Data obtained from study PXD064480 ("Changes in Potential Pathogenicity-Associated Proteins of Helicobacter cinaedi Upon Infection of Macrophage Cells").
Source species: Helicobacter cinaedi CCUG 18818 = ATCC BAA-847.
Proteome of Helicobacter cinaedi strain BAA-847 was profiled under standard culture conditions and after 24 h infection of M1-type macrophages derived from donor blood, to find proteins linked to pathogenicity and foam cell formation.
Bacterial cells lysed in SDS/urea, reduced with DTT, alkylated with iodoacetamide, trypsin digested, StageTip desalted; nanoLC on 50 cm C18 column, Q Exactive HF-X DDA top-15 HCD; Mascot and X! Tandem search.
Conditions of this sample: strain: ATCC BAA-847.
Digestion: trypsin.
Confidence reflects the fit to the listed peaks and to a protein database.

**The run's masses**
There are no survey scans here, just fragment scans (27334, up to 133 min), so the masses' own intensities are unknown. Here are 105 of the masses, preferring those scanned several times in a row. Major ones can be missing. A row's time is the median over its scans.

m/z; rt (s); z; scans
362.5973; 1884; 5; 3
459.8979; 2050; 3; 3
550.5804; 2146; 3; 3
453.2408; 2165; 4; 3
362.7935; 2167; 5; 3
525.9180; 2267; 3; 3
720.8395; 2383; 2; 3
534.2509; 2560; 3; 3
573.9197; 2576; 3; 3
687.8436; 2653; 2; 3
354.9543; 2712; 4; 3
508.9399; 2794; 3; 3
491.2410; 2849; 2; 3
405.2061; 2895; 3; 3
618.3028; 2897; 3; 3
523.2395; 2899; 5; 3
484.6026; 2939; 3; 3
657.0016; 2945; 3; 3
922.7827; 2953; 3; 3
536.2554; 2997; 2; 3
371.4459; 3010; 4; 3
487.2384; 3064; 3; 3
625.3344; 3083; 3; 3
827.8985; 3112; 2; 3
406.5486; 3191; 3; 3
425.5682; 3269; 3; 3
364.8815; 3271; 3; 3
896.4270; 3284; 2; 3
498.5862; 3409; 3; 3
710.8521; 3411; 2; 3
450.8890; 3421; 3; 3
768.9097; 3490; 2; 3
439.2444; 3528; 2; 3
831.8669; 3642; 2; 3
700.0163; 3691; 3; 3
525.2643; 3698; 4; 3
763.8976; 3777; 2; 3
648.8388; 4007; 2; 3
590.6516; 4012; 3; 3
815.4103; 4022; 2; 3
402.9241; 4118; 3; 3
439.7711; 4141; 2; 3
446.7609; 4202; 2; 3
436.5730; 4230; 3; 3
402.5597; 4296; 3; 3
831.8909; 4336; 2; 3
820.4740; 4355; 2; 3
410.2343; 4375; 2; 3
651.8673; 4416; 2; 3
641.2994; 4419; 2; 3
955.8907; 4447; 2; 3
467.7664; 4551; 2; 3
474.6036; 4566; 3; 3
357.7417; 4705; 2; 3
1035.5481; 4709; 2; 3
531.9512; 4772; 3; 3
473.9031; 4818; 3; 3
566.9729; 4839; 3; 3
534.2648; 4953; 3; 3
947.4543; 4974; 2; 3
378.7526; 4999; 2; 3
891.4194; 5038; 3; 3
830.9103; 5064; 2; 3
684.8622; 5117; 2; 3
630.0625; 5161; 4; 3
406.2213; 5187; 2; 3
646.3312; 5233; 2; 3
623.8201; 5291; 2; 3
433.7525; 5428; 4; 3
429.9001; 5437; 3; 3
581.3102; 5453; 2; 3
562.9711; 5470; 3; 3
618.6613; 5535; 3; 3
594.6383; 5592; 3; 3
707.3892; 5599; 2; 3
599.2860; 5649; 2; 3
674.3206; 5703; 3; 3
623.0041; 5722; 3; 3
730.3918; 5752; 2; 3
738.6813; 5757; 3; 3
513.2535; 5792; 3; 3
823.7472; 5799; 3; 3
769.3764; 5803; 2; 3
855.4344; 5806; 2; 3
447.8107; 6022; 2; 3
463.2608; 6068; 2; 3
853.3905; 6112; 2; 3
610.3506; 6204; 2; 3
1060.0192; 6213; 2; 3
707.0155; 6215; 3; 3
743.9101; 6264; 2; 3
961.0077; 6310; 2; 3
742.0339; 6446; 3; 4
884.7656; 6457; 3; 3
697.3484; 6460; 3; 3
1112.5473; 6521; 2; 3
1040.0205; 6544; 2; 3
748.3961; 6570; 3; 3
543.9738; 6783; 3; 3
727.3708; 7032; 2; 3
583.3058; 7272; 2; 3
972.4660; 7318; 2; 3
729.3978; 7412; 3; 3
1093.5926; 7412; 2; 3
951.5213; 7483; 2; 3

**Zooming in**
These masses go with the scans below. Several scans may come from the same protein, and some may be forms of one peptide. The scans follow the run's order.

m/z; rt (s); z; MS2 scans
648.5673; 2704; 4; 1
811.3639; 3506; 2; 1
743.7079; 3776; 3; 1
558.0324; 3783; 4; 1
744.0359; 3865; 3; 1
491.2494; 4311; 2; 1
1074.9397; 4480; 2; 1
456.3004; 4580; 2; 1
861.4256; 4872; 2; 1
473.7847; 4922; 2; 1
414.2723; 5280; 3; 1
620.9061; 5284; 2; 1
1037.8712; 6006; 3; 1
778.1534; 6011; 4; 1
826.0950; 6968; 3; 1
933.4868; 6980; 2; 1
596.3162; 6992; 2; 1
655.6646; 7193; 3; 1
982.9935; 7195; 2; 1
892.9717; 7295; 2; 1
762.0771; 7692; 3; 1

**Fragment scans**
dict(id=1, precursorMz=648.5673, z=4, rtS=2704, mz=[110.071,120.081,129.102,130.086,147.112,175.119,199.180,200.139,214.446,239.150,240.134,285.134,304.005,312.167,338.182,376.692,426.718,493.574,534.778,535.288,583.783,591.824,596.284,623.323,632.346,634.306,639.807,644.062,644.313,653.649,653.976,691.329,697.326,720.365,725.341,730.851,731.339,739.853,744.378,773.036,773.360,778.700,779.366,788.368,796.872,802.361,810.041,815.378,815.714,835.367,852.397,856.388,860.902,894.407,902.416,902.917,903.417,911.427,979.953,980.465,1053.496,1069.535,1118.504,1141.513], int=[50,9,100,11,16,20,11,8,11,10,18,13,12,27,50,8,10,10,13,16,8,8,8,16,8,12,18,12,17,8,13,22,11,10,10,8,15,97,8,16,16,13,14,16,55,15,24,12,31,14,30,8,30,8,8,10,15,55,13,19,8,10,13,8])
Ranked matches:
* KQVEFHTQNPNTNSLNDREYR isolated at M+1, probability 0.90
Peaks accounted for: 175.119 [y1]; 338.182 [y2]; 623.323 [y4]; 312.167 [y4^2]; 852.397 [y6]; 583.783 [y9^2]; 634.306 [y10^2]; 691.329 [y11^2]; 739.853 [y12^2]; 493.574 [y12^3]; 796.872 [y13^2]; 860.902 [y14^2]; 911.427 [y15^2]; 979.953 [y16^2]; 653.649 [y16^3]; 1053.496 [y17^2]; 778.700 [y19^3]; 632.346 [b5]; 835.367 [y6-17]; 730.851 [y12-18^2]; 731.339 [y12-17^2]; 788.368 [y13-17^2]; 902.416 [y15-18^2]; 902.917 [y15-17^2]; 239.150 [b2-18]; 240.134 [b2-17]; 120.081 [b2-18^2]; 376.692 [b6-17^2]; 426.718 [b7-18^2]; 644.062 [p-17^4]; 285.134 [internal FH]; 110.071 [H immonium]; 644.313 [p-17^4 isotope]; 903.417 [y15-17^2 isotope]

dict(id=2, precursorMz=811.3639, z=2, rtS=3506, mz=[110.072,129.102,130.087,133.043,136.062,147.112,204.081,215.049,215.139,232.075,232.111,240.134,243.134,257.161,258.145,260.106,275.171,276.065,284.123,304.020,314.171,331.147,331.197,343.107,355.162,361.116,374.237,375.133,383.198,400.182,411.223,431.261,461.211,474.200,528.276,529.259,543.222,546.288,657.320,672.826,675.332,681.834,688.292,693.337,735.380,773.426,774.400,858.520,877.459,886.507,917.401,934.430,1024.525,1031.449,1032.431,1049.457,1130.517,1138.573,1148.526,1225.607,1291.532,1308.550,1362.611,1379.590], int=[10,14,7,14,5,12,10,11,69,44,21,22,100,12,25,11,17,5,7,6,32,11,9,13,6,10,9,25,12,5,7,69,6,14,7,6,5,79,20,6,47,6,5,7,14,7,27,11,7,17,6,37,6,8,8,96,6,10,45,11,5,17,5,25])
Ranked matches: none found

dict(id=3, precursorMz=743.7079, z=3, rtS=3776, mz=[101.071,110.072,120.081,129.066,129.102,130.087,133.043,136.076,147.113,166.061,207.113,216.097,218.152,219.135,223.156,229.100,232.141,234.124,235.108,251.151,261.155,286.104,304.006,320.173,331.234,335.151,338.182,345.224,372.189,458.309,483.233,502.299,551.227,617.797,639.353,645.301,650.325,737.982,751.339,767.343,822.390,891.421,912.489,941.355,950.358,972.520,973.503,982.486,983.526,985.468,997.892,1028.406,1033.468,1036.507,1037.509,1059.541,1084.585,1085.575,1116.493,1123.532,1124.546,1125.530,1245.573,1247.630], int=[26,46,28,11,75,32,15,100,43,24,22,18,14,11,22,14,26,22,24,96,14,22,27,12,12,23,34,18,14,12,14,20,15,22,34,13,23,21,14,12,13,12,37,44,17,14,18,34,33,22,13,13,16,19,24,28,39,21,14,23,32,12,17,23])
Ranked matches:
* LHSPSQFNAYTASSVHLQNK, probability 0.99
Source protein: NADH dehydrogenase subunit G (nuoG, A0AAI8MLV2)
Peaks accounted for: 147.113 [y1]; 261.155 [y2]; 502.299 [y4]; 639.353 [y5]; 912.489 [y8]; 983.526 [y9]; 1247.630 [y11]; 251.151 [b2]; 338.182 [b3]; 650.325 [b6]; 129.102 [y1-18]; 130.087 [y1-17]; 372.189 [y3-17]; 320.173 [b3-18]; 223.156 [a2]; 207.113 [internal AY-28]; 216.097 [internal SQ]; 235.108 [internal AY]; 645.301 [internal PSQFNA]; 101.071 [Q immonium]; 110.072 [H immonium]; 120.081 [F immonium]; 136.076 [Y immonium]

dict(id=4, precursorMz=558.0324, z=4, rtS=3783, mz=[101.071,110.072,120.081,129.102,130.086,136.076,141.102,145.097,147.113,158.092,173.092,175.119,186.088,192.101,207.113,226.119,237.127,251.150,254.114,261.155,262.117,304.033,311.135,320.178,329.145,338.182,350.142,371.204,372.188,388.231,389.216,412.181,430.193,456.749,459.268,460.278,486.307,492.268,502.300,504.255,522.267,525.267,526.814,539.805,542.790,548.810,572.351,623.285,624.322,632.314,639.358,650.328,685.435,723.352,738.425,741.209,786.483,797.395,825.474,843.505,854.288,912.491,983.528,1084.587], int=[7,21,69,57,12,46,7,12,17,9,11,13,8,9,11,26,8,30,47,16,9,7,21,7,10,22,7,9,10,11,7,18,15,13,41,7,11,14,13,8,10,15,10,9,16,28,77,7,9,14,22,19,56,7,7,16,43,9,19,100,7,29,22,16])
Same neutral mass as scan 3, at another charge and at about the same time. The peaks in common include that scan's b3, b6, y1, y2, y4, y5, y8 and y9.
Ranked matches:
* LHSPSQFNAYTASSVHLQNK, probability 0.99
Source protein: NADH dehydrogenase subunit G (nuoG, A0AAI8MLV2)
Peaks accounted for: 147.113 [y1]; 261.155 [y2]; 389.216 [y3]; 502.300 [y4]; 639.358 [y5]; 320.178 [y5^2]; 738.425 [y6]; 912.491 [y8]; 456.749 [y8^2]; 983.528 [y9]; 492.268 [y9^2]; 1084.587 [y10]; 542.790 [y10^2]; 624.322 [y11^2]; 251.150 [b2]; 338.182 [b3]; 522.267 [b5]; 650.328 [b6]; 797.395 [b7]; 129.102 [y1-18]; 130.086 [y1-17]; 371.204 [y3-18]; 372.188 [y3-17]; 504.255 [b5-18]; 632.314 [b6-18]; 101.071 [Q immonium]; 110.072 [H immonium]; 120.081 [F immonium]; 136.076 [Y immonium]

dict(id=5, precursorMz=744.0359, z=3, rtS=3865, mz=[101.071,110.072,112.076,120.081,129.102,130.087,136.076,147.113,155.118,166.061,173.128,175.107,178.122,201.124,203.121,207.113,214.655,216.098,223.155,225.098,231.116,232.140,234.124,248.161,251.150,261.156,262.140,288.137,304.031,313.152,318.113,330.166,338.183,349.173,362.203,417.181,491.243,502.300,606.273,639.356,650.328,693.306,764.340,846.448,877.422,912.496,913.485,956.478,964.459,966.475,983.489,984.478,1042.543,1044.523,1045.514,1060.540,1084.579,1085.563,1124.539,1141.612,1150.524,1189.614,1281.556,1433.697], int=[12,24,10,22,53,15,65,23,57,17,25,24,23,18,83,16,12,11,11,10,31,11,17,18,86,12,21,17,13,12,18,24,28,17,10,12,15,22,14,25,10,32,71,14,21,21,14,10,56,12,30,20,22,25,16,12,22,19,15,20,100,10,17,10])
Relative to scan 3, the neutral mass is about 0.98 Da heavier. Shared peaks include that scan's b2, b3, b6, y1, y2, y4, y5 and y8.
Ranked matches:
* LHSPSQFN[Deamidated]AYTASSVHLQNK, probability 0.90
Source protein: NADH dehydrogenase subunit G (nuoG, A0AAI8MLV2)
Peaks accounted for: 147.113 [y1]; 261.156 [y2]; 502.300 [y4]; 639.356 [y5]; 912.496 [y8]; 1084.579 [y10]; 1433.697 [y13]; 251.150 [b2]; 338.183 [b3]; 650.328 [b6]; 129.102 [y1-18]; 130.087 [y1-17]; 223.155 [a2]; 313.152 [internal PSQ]; 101.071 [Q immonium]; 110.072 [H immonium]; 120.081 [F immonium]; 136.076 [Y immonium]

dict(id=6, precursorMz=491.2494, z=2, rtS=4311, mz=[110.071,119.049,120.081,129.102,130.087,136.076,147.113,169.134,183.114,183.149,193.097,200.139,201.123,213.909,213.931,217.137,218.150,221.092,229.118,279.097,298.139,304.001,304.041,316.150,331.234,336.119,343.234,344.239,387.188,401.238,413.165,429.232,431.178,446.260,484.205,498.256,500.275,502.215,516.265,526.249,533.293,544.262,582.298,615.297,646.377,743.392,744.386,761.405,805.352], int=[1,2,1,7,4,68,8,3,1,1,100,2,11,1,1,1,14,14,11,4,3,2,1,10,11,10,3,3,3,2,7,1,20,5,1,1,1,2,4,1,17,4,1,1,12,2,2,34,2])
Ranked matches:
* GYDLSDIAK, probability 0.99
Source protein: NADH dehydrogenase subunit G (nuoG, A0AAI8MLV2)
Peaks accounted for: 147.113 [y1]; 218.150 [y2]; 331.234 [y3]; 446.260 [y4]; 533.293 [y5]; 646.377 [y6]; 761.405 [y7]; 221.092 [b2]; 336.119 [b3]; 129.102 [y1-18]; 130.087 [y1-17]; 200.139 [y2-18]; 201.123 [y2-17]; 429.232 [y4-17]; 516.265 [y5-17]; 743.392 [y7-18]; 193.097 [a2]; 229.118 [internal DL]; 279.097 [internal YD]; 298.139 [internal DLS-18]; 316.150 [internal DLS]; 387.188 [internal SDIA]; 431.178 [internal DLSD]; 136.076 [Y immonium]

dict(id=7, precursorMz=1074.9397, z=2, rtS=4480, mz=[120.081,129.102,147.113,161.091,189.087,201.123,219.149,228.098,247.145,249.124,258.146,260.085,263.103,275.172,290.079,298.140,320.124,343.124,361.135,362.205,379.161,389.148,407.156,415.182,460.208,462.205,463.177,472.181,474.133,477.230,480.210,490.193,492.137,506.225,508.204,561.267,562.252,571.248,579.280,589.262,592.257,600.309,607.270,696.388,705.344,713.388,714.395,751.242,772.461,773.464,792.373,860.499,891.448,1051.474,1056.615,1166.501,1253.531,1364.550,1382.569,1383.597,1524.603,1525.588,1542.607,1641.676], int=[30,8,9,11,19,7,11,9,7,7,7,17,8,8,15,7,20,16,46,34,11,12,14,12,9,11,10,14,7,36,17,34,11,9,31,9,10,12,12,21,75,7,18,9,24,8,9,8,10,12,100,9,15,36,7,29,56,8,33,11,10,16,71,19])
Ranked matches:
* TSGDFVC[Carbamidomethyl]ESDC[Carbamidomethyl]VSIDDSQK, probability 0.99
Source protein: NADH dehydrogenase subunit G (nuoG, A0AAI8MLV2)
Peaks accounted for: 147.113 [y1]; 275.172 [y2]; 362.205 [y3]; 477.230 [y4]; 592.257 [y5]; 705.344 [y6]; 792.373 [y7]; 891.448 [y8]; 1051.474 [y9]; 1166.501 [y10]; 1253.531 [y11]; 1382.569 [y12]; 1542.607 [y13]; 1641.676 [y14]; 189.087 [b2]; 361.135 [b4]; 508.204 [b5]; 607.270 [b6]; 129.102 [y1-18]; 258.146 [y2-17]; 460.208 [y4-17]; 1524.603 [y13-18]; 1525.588 [y13-17]; 228.098 [b3-18]; 343.124 [b4-18]; 490.193 [b5-18]; 589.262 [b6-18]; 161.091 [a2]; 480.210 [a5]; 579.280 [a6]; 201.123 [internal SI]; 219.149 [internal FV-28]; 247.145 [internal FV]; 263.103 [internal DF]; 290.079 [internal C[Carbamidomethyl]E]; 320.124 [internal GDF]; 389.148 [internal VC[Carbamidomethyl]E]; 407.156 [internal SGDF]; 492.137 [internal C[Carbamidomethyl]ESD]; 120.081 [F immonium]

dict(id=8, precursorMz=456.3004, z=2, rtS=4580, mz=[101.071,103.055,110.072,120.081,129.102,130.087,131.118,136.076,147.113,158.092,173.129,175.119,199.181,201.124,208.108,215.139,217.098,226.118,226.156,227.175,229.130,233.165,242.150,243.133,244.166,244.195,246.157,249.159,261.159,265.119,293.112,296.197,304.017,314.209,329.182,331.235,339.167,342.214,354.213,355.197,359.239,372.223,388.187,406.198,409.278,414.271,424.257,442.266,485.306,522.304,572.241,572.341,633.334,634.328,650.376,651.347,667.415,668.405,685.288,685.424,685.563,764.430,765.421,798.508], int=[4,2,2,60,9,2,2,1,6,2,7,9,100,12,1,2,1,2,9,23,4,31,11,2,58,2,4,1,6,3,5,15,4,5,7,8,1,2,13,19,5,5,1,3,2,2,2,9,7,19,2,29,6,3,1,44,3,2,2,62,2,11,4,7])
Ranked matches:
* LILSIQPK, probability 0.99
Source protein: Prepilin-type cleavage/methylation N-terminal domain protein (HCCG_00517, A0ABN0B959)
Peaks accounted for: 147.113 [y1]; 244.166 [y2]; 372.223 [y3]; 485.306 [y4]; 572.341 [y5]; 685.424 [y6]; 798.508 [y7]; 227.175 [b2]; 129.102 [y1-18]; 130.087 [y1-17]; 226.156 [y2-18]; 354.213 [y3-18]; 355.197 [y3-17]; 667.415 [y6-18]; 409.278 [b4-18]; 199.181 [a2]; 173.129 [internal LS-28]; 201.124 [internal LS]; 226.118 [internal QP]; 242.150 [internal IQ]; 296.197 [internal ILS-18]; 314.209 [internal ILS]; 329.182 [internal SIQ]; 442.266 [internal LSIQ]; 101.071 [Q immonium]
Likely co-fragmented peptide: FLEYIAR [z=2] - 175.119 [y1]; 246.157 [y2]; 261.159 [b2]; 359.239 [y3]; 522.304 [y4]; 651.347 [y5]; 764.430 [y6]

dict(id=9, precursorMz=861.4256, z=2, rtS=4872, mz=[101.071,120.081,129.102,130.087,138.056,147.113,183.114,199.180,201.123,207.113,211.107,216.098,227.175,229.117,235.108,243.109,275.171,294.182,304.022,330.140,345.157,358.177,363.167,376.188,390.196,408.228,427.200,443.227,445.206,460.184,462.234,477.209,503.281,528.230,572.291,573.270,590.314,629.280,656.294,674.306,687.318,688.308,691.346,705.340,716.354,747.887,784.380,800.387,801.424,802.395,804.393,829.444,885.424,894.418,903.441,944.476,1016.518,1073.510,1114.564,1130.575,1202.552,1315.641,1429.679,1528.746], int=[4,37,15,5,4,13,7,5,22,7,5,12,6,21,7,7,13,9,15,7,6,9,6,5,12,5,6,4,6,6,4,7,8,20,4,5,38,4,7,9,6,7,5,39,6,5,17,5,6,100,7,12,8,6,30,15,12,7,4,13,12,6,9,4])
Ranked matches:
* EVFSQNITPN[Deamidated]SIDGAK isolated at M+1, probability 0.90
Source protein: Prepilin-type cleavage/methylation N-terminal domain protein (HCCG_00517, A0ABN0B959)
Peaks accounted for: 147.113 [y1]; 275.171 [y3]; 390.196 [y4]; 503.281 [y5]; 590.314 [y6]; 705.340 [y7]; 802.395 [y8]; 903.441 [y9]; 1130.575 [y11]; 229.117 [b2]; 376.188 [b3]; 1016.518 [b9]; 129.102 [y1-18]; 130.087 [y1-17]; 688.308 [y7-17]; 784.380 [y8-18]; 885.424 [y9-18]; 443.227 [y9-18^2]; 211.107 [b2-18]; 358.177 [b3-18]; 445.206 [b4-18]; 573.270 [b5-18]; 687.318 [b6-18]; 800.387 [b7-18]; 201.123 [a2]; 207.113 [internal FS-28]; 216.098 [internal SQ]; 235.108 [internal FS]; 243.109 [internal QN]; 330.140 [internal SQN]; 345.157 [internal FSQ-18]; 363.167 [internal FSQ]; 462.234 [internal VFSQ]; 477.209 [internal FSQN]; 528.230 [internal PN[Deamidated]SID]; 101.071 [Q immonium]; 120.081 [F immonium]

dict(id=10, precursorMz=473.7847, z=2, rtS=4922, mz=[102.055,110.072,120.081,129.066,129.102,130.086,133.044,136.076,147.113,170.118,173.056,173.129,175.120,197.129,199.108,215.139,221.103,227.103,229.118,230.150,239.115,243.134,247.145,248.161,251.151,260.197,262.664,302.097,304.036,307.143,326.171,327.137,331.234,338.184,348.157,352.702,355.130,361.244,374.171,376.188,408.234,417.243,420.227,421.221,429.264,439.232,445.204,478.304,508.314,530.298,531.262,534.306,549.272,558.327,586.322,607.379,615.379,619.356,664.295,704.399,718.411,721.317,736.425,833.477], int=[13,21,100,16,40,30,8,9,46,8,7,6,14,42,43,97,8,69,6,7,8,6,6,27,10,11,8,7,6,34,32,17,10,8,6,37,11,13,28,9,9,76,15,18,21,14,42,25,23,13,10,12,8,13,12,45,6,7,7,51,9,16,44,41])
Ranked matches:
* LPEYIAIK, probability 0.99
Source protein: Uncharacterized protein (HCBAA847_1416, A0AAI8MNB0)
Peaks accounted for: 147.113 [y1]; 260.197 [y2]; 331.234 [y3]; 607.379 [y5]; 736.425 [y6]; 833.477 [y7]; 417.243 [y7^2]; 129.102 [y1-18]; 130.086 [y1-17]; 718.411 [y6-18]; 408.234 [y7-18^2]; 102.055 [E immonium]; 136.076 [Y immonium]
Likely co-fragmented peptide: SLHTLFGDELC[Carbamidomethyl]K [z=3] - 307.143 [y2]; 338.184 [b3]; 420.227 [y3]; 439.232 [b4]; 549.272 [y4]; 664.295 [y5]; 721.317 [y6]

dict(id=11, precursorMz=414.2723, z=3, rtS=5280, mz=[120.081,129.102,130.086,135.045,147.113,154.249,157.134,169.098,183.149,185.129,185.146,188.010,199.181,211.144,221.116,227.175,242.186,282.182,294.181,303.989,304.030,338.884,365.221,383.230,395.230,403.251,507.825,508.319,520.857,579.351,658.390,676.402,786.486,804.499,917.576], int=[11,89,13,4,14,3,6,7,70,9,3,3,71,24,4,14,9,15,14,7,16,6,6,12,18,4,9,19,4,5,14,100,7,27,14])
Ranked matches:
* ILPLKPALTFK, probability 0.99
Source protein: NADH dehydrogenase subunit G (nuoG, A0AAI8MLV2)
Peaks accounted for: 147.113 [y1]; 294.181 [y2]; 395.230 [y3]; 508.319 [y4]; 579.351 [y5]; 676.402 [y6]; 804.499 [y7]; 917.576 [y8]; 507.825 [y9^2]; 338.884 [y9^3]; 227.175 [b2]; 129.102 [y1-18]; 130.086 [y1-17]; 658.390 [y6-18]; 786.486 [y7-18]; 199.181 [a2]; 157.134 [internal AL-28]; 169.098 [internal PA]; 183.149 [internal LP-28]; 185.129 [internal AL]; 211.144 [internal LP]; 242.186 [internal LK]; 282.182 [internal PAL]; 383.230 [internal PALT]; 120.081 [F immonium]

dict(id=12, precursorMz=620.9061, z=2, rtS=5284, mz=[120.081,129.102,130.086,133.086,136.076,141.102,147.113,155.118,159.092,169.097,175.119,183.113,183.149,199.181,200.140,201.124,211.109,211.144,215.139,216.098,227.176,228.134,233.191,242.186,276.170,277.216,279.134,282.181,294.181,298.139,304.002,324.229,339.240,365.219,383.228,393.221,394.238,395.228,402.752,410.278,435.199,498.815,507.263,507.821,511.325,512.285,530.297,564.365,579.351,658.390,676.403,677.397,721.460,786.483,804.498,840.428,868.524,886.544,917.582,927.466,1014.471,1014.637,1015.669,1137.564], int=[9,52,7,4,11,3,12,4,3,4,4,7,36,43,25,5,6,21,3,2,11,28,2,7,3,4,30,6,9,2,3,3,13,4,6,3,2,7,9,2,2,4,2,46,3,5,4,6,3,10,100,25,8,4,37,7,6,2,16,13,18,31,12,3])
Same neutral mass as scan 11, in a different charge state and at about the same time. The peaks in common include scan 11's y1, y2, y3, y5, y6, y7, y8 and y9^2.
Ranked matches:
* ILPLKPALTFK, probability 0.99
Source protein: NADH dehydrogenase subunit G (nuoG, A0AAI8MLV2)
Peaks accounted for: 147.113 [y1]; 294.181 [y2]; 395.228 [y3]; 579.351 [y5]; 676.403 [y6]; 804.498 [y7]; 402.752 [y7^2]; 917.582 [y8]; 1014.637 [y9]; 507.821 [y9^2]; 564.365 [y10^2]; 227.176 [b2]; 324.229 [b3]; 129.102 [y1-18]; 130.086 [y1-17]; 276.170 [y2-18]; 658.390 [y6-18]; 786.483 [y7-18]; 394.238 [y7-17^2]; 498.815 [y9-18^2]; 199.181 [a2]; 141.102 [internal PA-28]; 169.097 [internal PA]; 183.149 [internal LP-28]; 211.144 [internal LP]; 215.139 [internal LT]; 242.186 [internal LK]; 282.181 [internal PAL]; 339.240 [internal PLK]; 383.228 [internal PALT]; 410.278 [internal LKPA]; 530.297 [internal PALTF]; 120.081 [F immonium]

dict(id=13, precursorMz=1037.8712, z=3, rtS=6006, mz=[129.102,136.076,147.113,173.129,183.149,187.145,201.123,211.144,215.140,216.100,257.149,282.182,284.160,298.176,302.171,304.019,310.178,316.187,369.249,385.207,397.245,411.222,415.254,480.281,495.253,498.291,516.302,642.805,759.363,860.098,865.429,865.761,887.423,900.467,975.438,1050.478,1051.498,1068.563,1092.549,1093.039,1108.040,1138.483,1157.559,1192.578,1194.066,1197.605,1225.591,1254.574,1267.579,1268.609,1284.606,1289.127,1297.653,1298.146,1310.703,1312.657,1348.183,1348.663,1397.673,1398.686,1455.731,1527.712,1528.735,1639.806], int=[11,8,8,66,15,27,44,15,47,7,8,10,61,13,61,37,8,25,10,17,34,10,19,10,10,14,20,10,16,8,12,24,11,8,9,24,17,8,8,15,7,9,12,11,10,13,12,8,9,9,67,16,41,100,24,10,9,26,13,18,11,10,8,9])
Ranked matches:
* SITLTPLAESQSNKLELPHYQTYNAYK isolated at M+2, probability 0.80
* SITLTPLAESQSN[Deamidated]KLELPHYQTYNAYK isolated at M+1, probability 0.15
A deamidated peptide is hard to tell from a heavier isotope of the unmodified one.
Source protein: NADH dehydrogenase subunit G (nuoG, A0AAI8MLV2)
Fragments explained for the first candidate: 147.113 [y1]; 310.178 [y2]; 495.253 [y4]; 759.363 [y6]; 887.423 [y7]; 1050.478 [y8]; 1284.606 [y10]; 642.805 [y10^2]; 1397.673 [y11]; 1639.806 [y13]; 1092.549 [y18^2]; 1192.578 [y20^2]; 1297.653 [y22^2]; 1348.183 [y23^2]; 201.123 [b2]; 302.171 [b3]; 415.254 [b4]; 516.302 [b5]; 129.102 [y1-18]; 1267.579 [y10-17]; 1289.127 [y22-17^2]; 284.160 [b3-18]; 397.245 [b4-18]; 498.291 [b5-18]; 173.129 [a2]; 183.149 [internal PL-28]; 187.145 [internal IT-28]; 211.144 [internal PL]; 215.140 [internal IT]; 216.100 [internal SQ]; 282.182 [internal PLA]; 298.176 [internal TLT-18]; 316.187 [internal TLT]; 411.222 [internal PLAE]; 136.076 [Y immonium]; 1298.146 [y22^2 isotope]; 1398.686 [y11 isotope]

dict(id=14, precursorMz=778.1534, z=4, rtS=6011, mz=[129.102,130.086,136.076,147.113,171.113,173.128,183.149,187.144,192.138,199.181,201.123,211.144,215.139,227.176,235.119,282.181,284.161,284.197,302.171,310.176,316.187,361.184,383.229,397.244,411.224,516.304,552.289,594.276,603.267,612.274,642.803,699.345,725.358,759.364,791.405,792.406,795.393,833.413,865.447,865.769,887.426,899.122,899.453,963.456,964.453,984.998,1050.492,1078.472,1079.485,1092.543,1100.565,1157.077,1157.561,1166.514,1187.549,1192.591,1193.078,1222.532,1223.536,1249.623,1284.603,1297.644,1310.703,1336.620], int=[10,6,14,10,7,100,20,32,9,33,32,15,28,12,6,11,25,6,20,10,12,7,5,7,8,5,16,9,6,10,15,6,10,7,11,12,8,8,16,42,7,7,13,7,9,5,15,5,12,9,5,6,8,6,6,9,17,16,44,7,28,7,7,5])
Ranked matches:
* SITLTPLAESQSNKLELPHYQTYNAYK, probability 0.99
Source protein: NADH dehydrogenase subunit G (nuoG, A0AAI8MLV2)
Peaks accounted for: 147.113 [y1]; 310.176 [y2]; 759.364 [y6]; 887.426 [y7]; 1050.492 [y8]; 1187.549 [y9]; 594.276 [y9^2]; 1284.603 [y10]; 642.803 [y10^2]; 699.345 [y11^2]; 984.998 [y16^2]; 1092.543 [y18^2]; 1157.077 [y19^2]; 1192.591 [y20^2]; 795.393 [y20^3]; 1297.644 [y22^2]; 865.447 [y22^3]; 899.122 [y23^3]; 201.123 [b2]; 302.171 [b3]; 516.304 [b5]; 129.102 [y1-18]; 130.086 [y1-17]; 284.161 [b3-18]; 397.244 [b4-18]; 173.128 [a2]; 183.149 [internal PL-28]; 187.144 [internal IT-28]; 211.144 [internal PL]; 215.139 [internal IT]; 235.119 [internal PH]; 282.181 [internal PLA]; 316.187 [internal TLT]; 383.229 [internal TPLA]; 411.224 [internal PLAE]; 136.076 [Y immonium]; 899.453 [y23^3 isotope]

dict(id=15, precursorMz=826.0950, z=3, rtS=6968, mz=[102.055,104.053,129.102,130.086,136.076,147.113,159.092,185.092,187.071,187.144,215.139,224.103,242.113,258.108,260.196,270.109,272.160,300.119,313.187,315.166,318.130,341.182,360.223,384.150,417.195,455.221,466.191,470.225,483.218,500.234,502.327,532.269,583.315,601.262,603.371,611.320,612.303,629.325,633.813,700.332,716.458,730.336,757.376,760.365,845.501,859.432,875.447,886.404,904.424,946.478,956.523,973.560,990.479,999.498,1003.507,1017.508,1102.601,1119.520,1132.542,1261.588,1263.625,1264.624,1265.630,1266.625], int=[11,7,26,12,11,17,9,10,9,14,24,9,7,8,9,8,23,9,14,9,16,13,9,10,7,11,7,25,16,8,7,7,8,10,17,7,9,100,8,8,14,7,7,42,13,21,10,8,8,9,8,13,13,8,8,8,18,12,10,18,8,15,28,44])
Ranked matches:
* KTITSTNEAGEEIEQEITEIIK, probability 0.99
Source protein: NADH dehydrogenase subunit G (nuoG, A0AAI8MLV2)
Peaks accounted for: 147.113 [y1]; 260.196 [y2]; 187.144 [y3^2]; 502.327 [y4]; 603.371 [y5]; 716.458 [y6]; 845.501 [y7]; 973.560 [y8]; 1102.601 [y9]; 875.447 [b8]; 946.478 [b9]; 1003.507 [b10]; 1132.542 [b11]; 1261.588 [b12]; 129.102 [y1-18]; 130.086 [y1-17]; 956.523 [y8-17]; 757.376 [y13-17^2]; 258.108 [internal EAG]; 500.234 [internal EIEQ]; 102.055 [E immonium]
Likely co-fragmented peptide: TTDVTGSIELPSGVEMVMPGDNVK [z=3] - 318.130 [b3]; 360.223 [y3]; 417.195 [b4]; 532.269 [y5]; 629.325 [y6]; 760.365 [y7]; 859.432 [y8]; 904.424 [b9]; 990.479 [y9]; 1017.508 [b10]; 1119.520 [y10]

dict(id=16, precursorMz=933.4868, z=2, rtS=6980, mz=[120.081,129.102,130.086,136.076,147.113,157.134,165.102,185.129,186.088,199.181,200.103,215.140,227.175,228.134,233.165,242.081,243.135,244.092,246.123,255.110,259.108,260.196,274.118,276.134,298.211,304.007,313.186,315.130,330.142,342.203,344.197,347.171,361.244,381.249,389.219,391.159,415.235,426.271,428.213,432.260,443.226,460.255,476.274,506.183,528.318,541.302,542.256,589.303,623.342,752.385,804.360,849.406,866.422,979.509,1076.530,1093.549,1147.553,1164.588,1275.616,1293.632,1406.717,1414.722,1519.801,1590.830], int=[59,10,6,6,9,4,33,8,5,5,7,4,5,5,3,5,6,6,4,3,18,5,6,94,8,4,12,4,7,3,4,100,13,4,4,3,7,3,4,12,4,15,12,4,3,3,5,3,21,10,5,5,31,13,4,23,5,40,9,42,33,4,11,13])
Ranked matches:
* FQALLEANINEFDTLK, probability 0.99
Source protein: NADH dehydrogenase subunit G (nuoG, A0AAI8MLV2)
Peaks accounted for: 147.113 [y1]; 260.196 [y2]; 361.244 [y3]; 476.274 [y4]; 623.342 [y5]; 752.385 [y6]; 866.422 [y7]; 979.509 [y8]; 1093.549 [y9]; 1164.588 [y10]; 1293.632 [y11]; 1406.717 [y12]; 1519.801 [y13]; 1590.830 [y14]; 276.134 [b2]; 347.171 [b3]; 460.255 [b4]; 129.102 [y1-18]; 130.086 [y1-17]; 849.406 [y7-17]; 1076.530 [y9-17]; 1147.553 [y10-17]; 1275.616 [y11-18]; 259.108 [b2-17]; 330.142 [b3-17]; 443.226 [b4-17]; 432.260 [a4]; 157.134 [internal AL-28]; 185.129 [internal AL]; 186.088 [internal AN]; 199.181 [internal LL-28]; 200.103 [internal QA]; 215.140 [internal TL]; 227.175 [internal LL]; 228.134 [internal NI]; 243.135 [internal LE]; 244.092 [internal NE]; 298.211 [internal ALL]; 313.186 [internal QAL]; 315.130 [internal EAN]; 391.159 [internal NEF]; 426.271 [internal QALL]; 428.213 [internal LEAN]; 120.081 [F immonium]

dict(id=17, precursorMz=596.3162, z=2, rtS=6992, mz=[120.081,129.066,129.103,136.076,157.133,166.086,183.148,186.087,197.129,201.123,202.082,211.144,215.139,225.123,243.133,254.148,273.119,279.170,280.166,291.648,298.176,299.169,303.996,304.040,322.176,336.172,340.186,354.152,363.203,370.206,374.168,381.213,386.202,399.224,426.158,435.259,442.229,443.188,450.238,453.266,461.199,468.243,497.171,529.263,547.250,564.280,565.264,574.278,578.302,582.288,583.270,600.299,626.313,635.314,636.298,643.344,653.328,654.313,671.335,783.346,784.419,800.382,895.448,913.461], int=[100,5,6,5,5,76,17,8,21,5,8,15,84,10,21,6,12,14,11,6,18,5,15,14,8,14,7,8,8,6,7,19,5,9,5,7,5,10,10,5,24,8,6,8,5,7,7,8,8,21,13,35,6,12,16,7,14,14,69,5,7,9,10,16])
Ranked matches:
* EIPLSTSNAIF, probability 0.80
Source protein: Prepilin-type cleavage/methylation N-terminal domain protein (HCCG_00517, A0ABN0B959), if the peptide is right
Peaks accounted for: 166.086 [y1]; 279.170 [y2]; 243.133 [b2]; 340.186 [b3]; 453.266 [b4]; 913.461 [b9]; 225.123 [b2-18]; 322.176 [b3-18]; 435.259 [b4-18]; 895.448 [b9-18]; 215.139 [a2]; 273.119 [internal SNA]; 280.166 [internal PLS-18]; 298.176 [internal PLS]; 299.169 [internal NAI]; 374.168 [internal TSNA]; 386.202 [internal SNAI]; 399.224 [internal PLST]; 600.299 [internal PLSTSN]; 120.081 [F immonium]

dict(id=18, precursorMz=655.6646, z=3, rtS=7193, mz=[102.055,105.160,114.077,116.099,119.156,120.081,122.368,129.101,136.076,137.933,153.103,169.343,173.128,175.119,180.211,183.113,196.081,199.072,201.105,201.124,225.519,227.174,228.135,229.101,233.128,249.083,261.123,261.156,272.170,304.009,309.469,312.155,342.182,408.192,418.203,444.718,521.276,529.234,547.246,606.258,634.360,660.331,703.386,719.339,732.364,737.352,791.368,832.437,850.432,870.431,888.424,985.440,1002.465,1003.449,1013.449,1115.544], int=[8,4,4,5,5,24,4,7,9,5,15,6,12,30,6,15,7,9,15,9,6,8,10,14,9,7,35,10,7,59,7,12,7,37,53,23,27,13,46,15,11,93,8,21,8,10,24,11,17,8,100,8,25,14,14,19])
Ranked matches:
* LSEPYFLINPMLEGADR, probability 0.99
Source protein: NADH dehydrogenase subunit G (nuoG, A0AAI8MLV2)
Peaks accounted for: 175.119 [y1]; 418.203 [y4]; 547.246 [y5]; 660.331 [y6]; 791.368 [y7]; 888.424 [y8]; 444.718 [y8^2]; 1002.465 [y9]; 1115.544 [y10]; 201.124 [b2]; 737.352 [b6]; 850.432 [b7]; 529.234 [y5-18]; 985.440 [y9-17]; 183.113 [b2-18]; 312.155 [b3-18]; 719.339 [b6-18]; 173.128 [a2]; 201.105 [internal PM-28]; 227.174 [internal LI]; 228.135 [internal IN]; 229.101 [internal PM]; 233.128 [internal PY-28]; 261.123 [internal PY]; 342.182 [internal PML]; 408.192 [internal PYF]; 521.276 [internal PYFL]; 634.360 [internal PYFLI]; 102.055 [E immonium]; 120.081 [F immonium]; 136.076 [Y immonium]

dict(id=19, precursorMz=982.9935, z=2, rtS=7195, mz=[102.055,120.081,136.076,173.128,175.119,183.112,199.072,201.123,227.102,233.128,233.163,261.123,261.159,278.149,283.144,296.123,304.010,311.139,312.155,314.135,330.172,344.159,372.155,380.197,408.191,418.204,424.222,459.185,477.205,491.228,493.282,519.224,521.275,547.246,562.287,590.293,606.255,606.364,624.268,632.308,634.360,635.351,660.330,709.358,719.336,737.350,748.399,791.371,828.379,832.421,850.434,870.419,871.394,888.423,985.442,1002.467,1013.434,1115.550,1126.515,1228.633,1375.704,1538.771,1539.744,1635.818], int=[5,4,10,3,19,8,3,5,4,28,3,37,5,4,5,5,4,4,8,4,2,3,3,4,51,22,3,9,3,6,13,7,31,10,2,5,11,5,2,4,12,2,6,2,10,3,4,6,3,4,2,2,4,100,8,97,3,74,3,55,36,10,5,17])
The same neutral mass as scan 18, at another charge and at about the same time. Recurring here: scan 18's y1, y4, y5, y6, y7, y8, y9 and y10.
Ranked matches:
* LSEPYFLINPMLEGADR, probability 0.99
Source protein: NADH dehydrogenase subunit G (nuoG, A0AAI8MLV2)
Peaks accounted for: 175.119 [y1]; 418.204 [y4]; 547.246 [y5]; 660.330 [y6]; 791.371 [y7]; 888.423 [y8]; 1002.467 [y9]; 1115.550 [y10]; 1228.633 [y11]; 1375.704 [y12]; 1538.771 [y13]; 1635.818 [y14]; 201.123 [b2]; 737.350 [b6]; 850.434 [b7]; 344.159 [y3-17]; 870.419 [y8-18]; 871.394 [y8-17]; 985.442 [y9-17]; 183.112 [b2-18]; 312.155 [b3-18]; 719.336 [b6-18]; 832.421 [b7-18]; 173.128 [a2]; 709.358 [a6]; 227.102 [internal EP]; 233.128 [internal PY-28]; 233.163 [internal FL-28]; 261.123 [internal PY]; 261.159 [internal FL]; 283.144 [internal YF-28]; 296.123 [internal SEP-18]; 311.139 [internal YF]; 314.135 [internal SEP]; 408.191 [internal PYF]; 424.222 [internal YFL]; 521.275 [internal PYFL]; 634.360 [internal PYFLI]; 748.399 [internal PYFLIN]; 102.055 [E immonium]; 120.081 [F immonium]; 136.076 [Y immonium]

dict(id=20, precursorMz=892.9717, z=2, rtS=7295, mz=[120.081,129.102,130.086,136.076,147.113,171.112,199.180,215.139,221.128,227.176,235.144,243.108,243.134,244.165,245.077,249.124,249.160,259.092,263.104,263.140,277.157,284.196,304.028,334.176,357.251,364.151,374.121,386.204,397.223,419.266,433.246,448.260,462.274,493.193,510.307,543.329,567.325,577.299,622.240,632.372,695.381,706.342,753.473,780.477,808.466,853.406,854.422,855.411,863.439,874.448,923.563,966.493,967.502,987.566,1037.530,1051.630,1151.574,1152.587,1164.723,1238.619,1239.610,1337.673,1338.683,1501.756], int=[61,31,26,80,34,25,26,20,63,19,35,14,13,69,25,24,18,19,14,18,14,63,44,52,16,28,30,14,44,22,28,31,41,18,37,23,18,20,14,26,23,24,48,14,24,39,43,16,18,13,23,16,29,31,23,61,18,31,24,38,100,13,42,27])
Ranked matches:
* IGIYVSNALFEELGMK isolated at M+1, probability 0.99
Source protein: NADH dehydrogenase subunit G (nuoG, A0AAI8MLV2)
Peaks accounted for: 147.113 [y1]; 448.260 [y4]; 577.299 [y5]; 706.342 [y6]; 853.406 [y7]; 966.493 [y8]; 1037.530 [y9]; 1151.574 [y10]; 1337.673 [y12]; 171.112 [b2]; 284.196 [b3]; 129.102 [y1-18]; 130.086 [y1-17]; 334.176 [internal GIY]; 386.204 [internal SNAL]; 433.246 [internal GIYV]; 120.081 [F immonium]; 136.076 [Y immonium]; 967.502 [y8 isotope]; 1152.587 [y10 isotope]; 1338.683 [y12 isotope]

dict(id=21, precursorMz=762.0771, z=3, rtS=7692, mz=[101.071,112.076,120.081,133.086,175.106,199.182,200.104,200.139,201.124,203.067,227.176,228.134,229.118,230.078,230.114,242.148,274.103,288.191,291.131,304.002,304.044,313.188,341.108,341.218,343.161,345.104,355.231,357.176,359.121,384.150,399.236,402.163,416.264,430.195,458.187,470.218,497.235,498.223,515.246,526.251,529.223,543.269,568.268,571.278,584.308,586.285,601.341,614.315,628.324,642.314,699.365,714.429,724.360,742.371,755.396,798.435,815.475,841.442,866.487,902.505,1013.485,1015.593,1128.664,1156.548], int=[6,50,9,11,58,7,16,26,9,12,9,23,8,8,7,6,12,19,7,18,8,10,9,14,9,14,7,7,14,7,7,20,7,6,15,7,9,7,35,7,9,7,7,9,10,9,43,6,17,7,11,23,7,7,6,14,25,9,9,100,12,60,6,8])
Ranked matches:
* SDAQLIAVENDIISTLNALQR, probability 0.99
Source protein: Prepilin-type cleavage/methylation N-terminal domain protein (HCCG_00517, A0ABN0B959)
Peaks accounted for: 416.264 [y3]; 601.341 [y5]; 714.429 [y6]; 815.475 [y7]; 902.505 [y8]; 1015.593 [y9]; 1128.664 [y10]; 203.067 [b2]; 274.103 [b3]; 402.163 [b4]; 515.246 [b5]; 628.324 [b6]; 699.365 [b7]; 798.435 [b8]; 1156.548 [b11]; 399.236 [y3-17]; 584.308 [y5-17]; 384.150 [b4-18]; 497.235 [b5-18]; 498.223 [b5-17]; 199.182 [internal LI-28]; 200.104 [internal AQ]; 200.139 [internal LN-28]; 201.124 [internal IS]; 227.176 [internal LI]; 228.134 [internal LN]; 229.118 [internal VE]; 230.078 [internal ND]; 242.148 [internal QL]; 313.188 [internal AQL]; 341.108 [internal END-18]; 343.161 [internal VEN]; 355.231 [internal QLI]; 359.121 [internal END]; 458.187 [internal VEND]; 101.071 [Q immonium]

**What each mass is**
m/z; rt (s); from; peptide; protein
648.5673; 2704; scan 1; KQVEFHTQNPNTNSLNDREYR isolated at M+1; -
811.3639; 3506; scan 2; unlabelled; -
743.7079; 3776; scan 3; LHSPSQFNAYTASSVHLQNK; nuoG
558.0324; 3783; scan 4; LHSPSQFNAYTASSVHLQNK; nuoG
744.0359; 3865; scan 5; LHSPSQFN[Deamidated]AYTASSVHLQNK; nuoG
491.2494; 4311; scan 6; GYDLSDIAK; nuoG
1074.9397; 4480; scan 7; TSGDFVC[Carbamidomethyl]ESDC[Carbamidomethyl]VSIDDSQK; nuoG
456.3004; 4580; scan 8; LILSIQPK; Prepilin-type cleavage/methylation N-terminal domain protein (A0ABN0B959)
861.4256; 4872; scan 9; EVFSQNITPN[Deamidated]SIDGAK isolated at M+1; Prepilin-type cleavage/methylation N-terminal domain protein (A0ABN0B959)
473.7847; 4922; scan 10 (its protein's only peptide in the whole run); LPEYIAIK; Uncharacterized protein (A0AAI8MNB0) (rests on one peptide)
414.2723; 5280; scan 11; ILPLKPALTFK; nuoG
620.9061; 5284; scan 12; ILPLKPALTFK; nuoG
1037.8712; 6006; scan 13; SITLTPLAESQSNKLELPHYQTYNAYK isolated at M+2 (uncertain); nuoG
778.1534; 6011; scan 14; SITLTPLAESQSNKLELPHYQTYNAYK; nuoG
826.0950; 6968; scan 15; KTITSTNEAGEEIEQEITEIIK; nuoG
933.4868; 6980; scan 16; FQALLEANINEFDTLK; nuoG
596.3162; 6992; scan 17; EIPLSTSNAIF (uncertain); Prepilin-type cleavage/methylation N-terminal domain protein (A0ABN0B959), if the peptide is right
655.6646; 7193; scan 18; LSEPYFLINPMLEGADR; nuoG
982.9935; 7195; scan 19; LSEPYFLINPMLEGADR; nuoG
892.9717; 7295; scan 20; IGIYVSNALFEELGMK isolated at M+1; nuoG
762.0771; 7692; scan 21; SDAQLIAVENDIISTLNALQR; Prepilin-type cleavage/methylation N-terminal domain protein (A0ABN0B959)

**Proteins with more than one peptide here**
- Scans 3, 4, 5, 6, 7, 11, 12, 13, 14, 15, 16, 18, 19 and 20: 9 peptides of NADH dehydrogenase subunit G (nuoG, A0AAI8MLV2). These scans cover residues 481-502, 510-525, 597-615, 642-661, 703-765 and 789-805 of its 840 residues.
- Scans 8, 9 and 21: 3 peptides of Prepilin-type cleavage/methylation N-terminal domain protein (HCCG_00517, A0ABN0B959). These scans cover residues 47-83 and 126-133 of its 161 residues. Scan 17 may belong here too.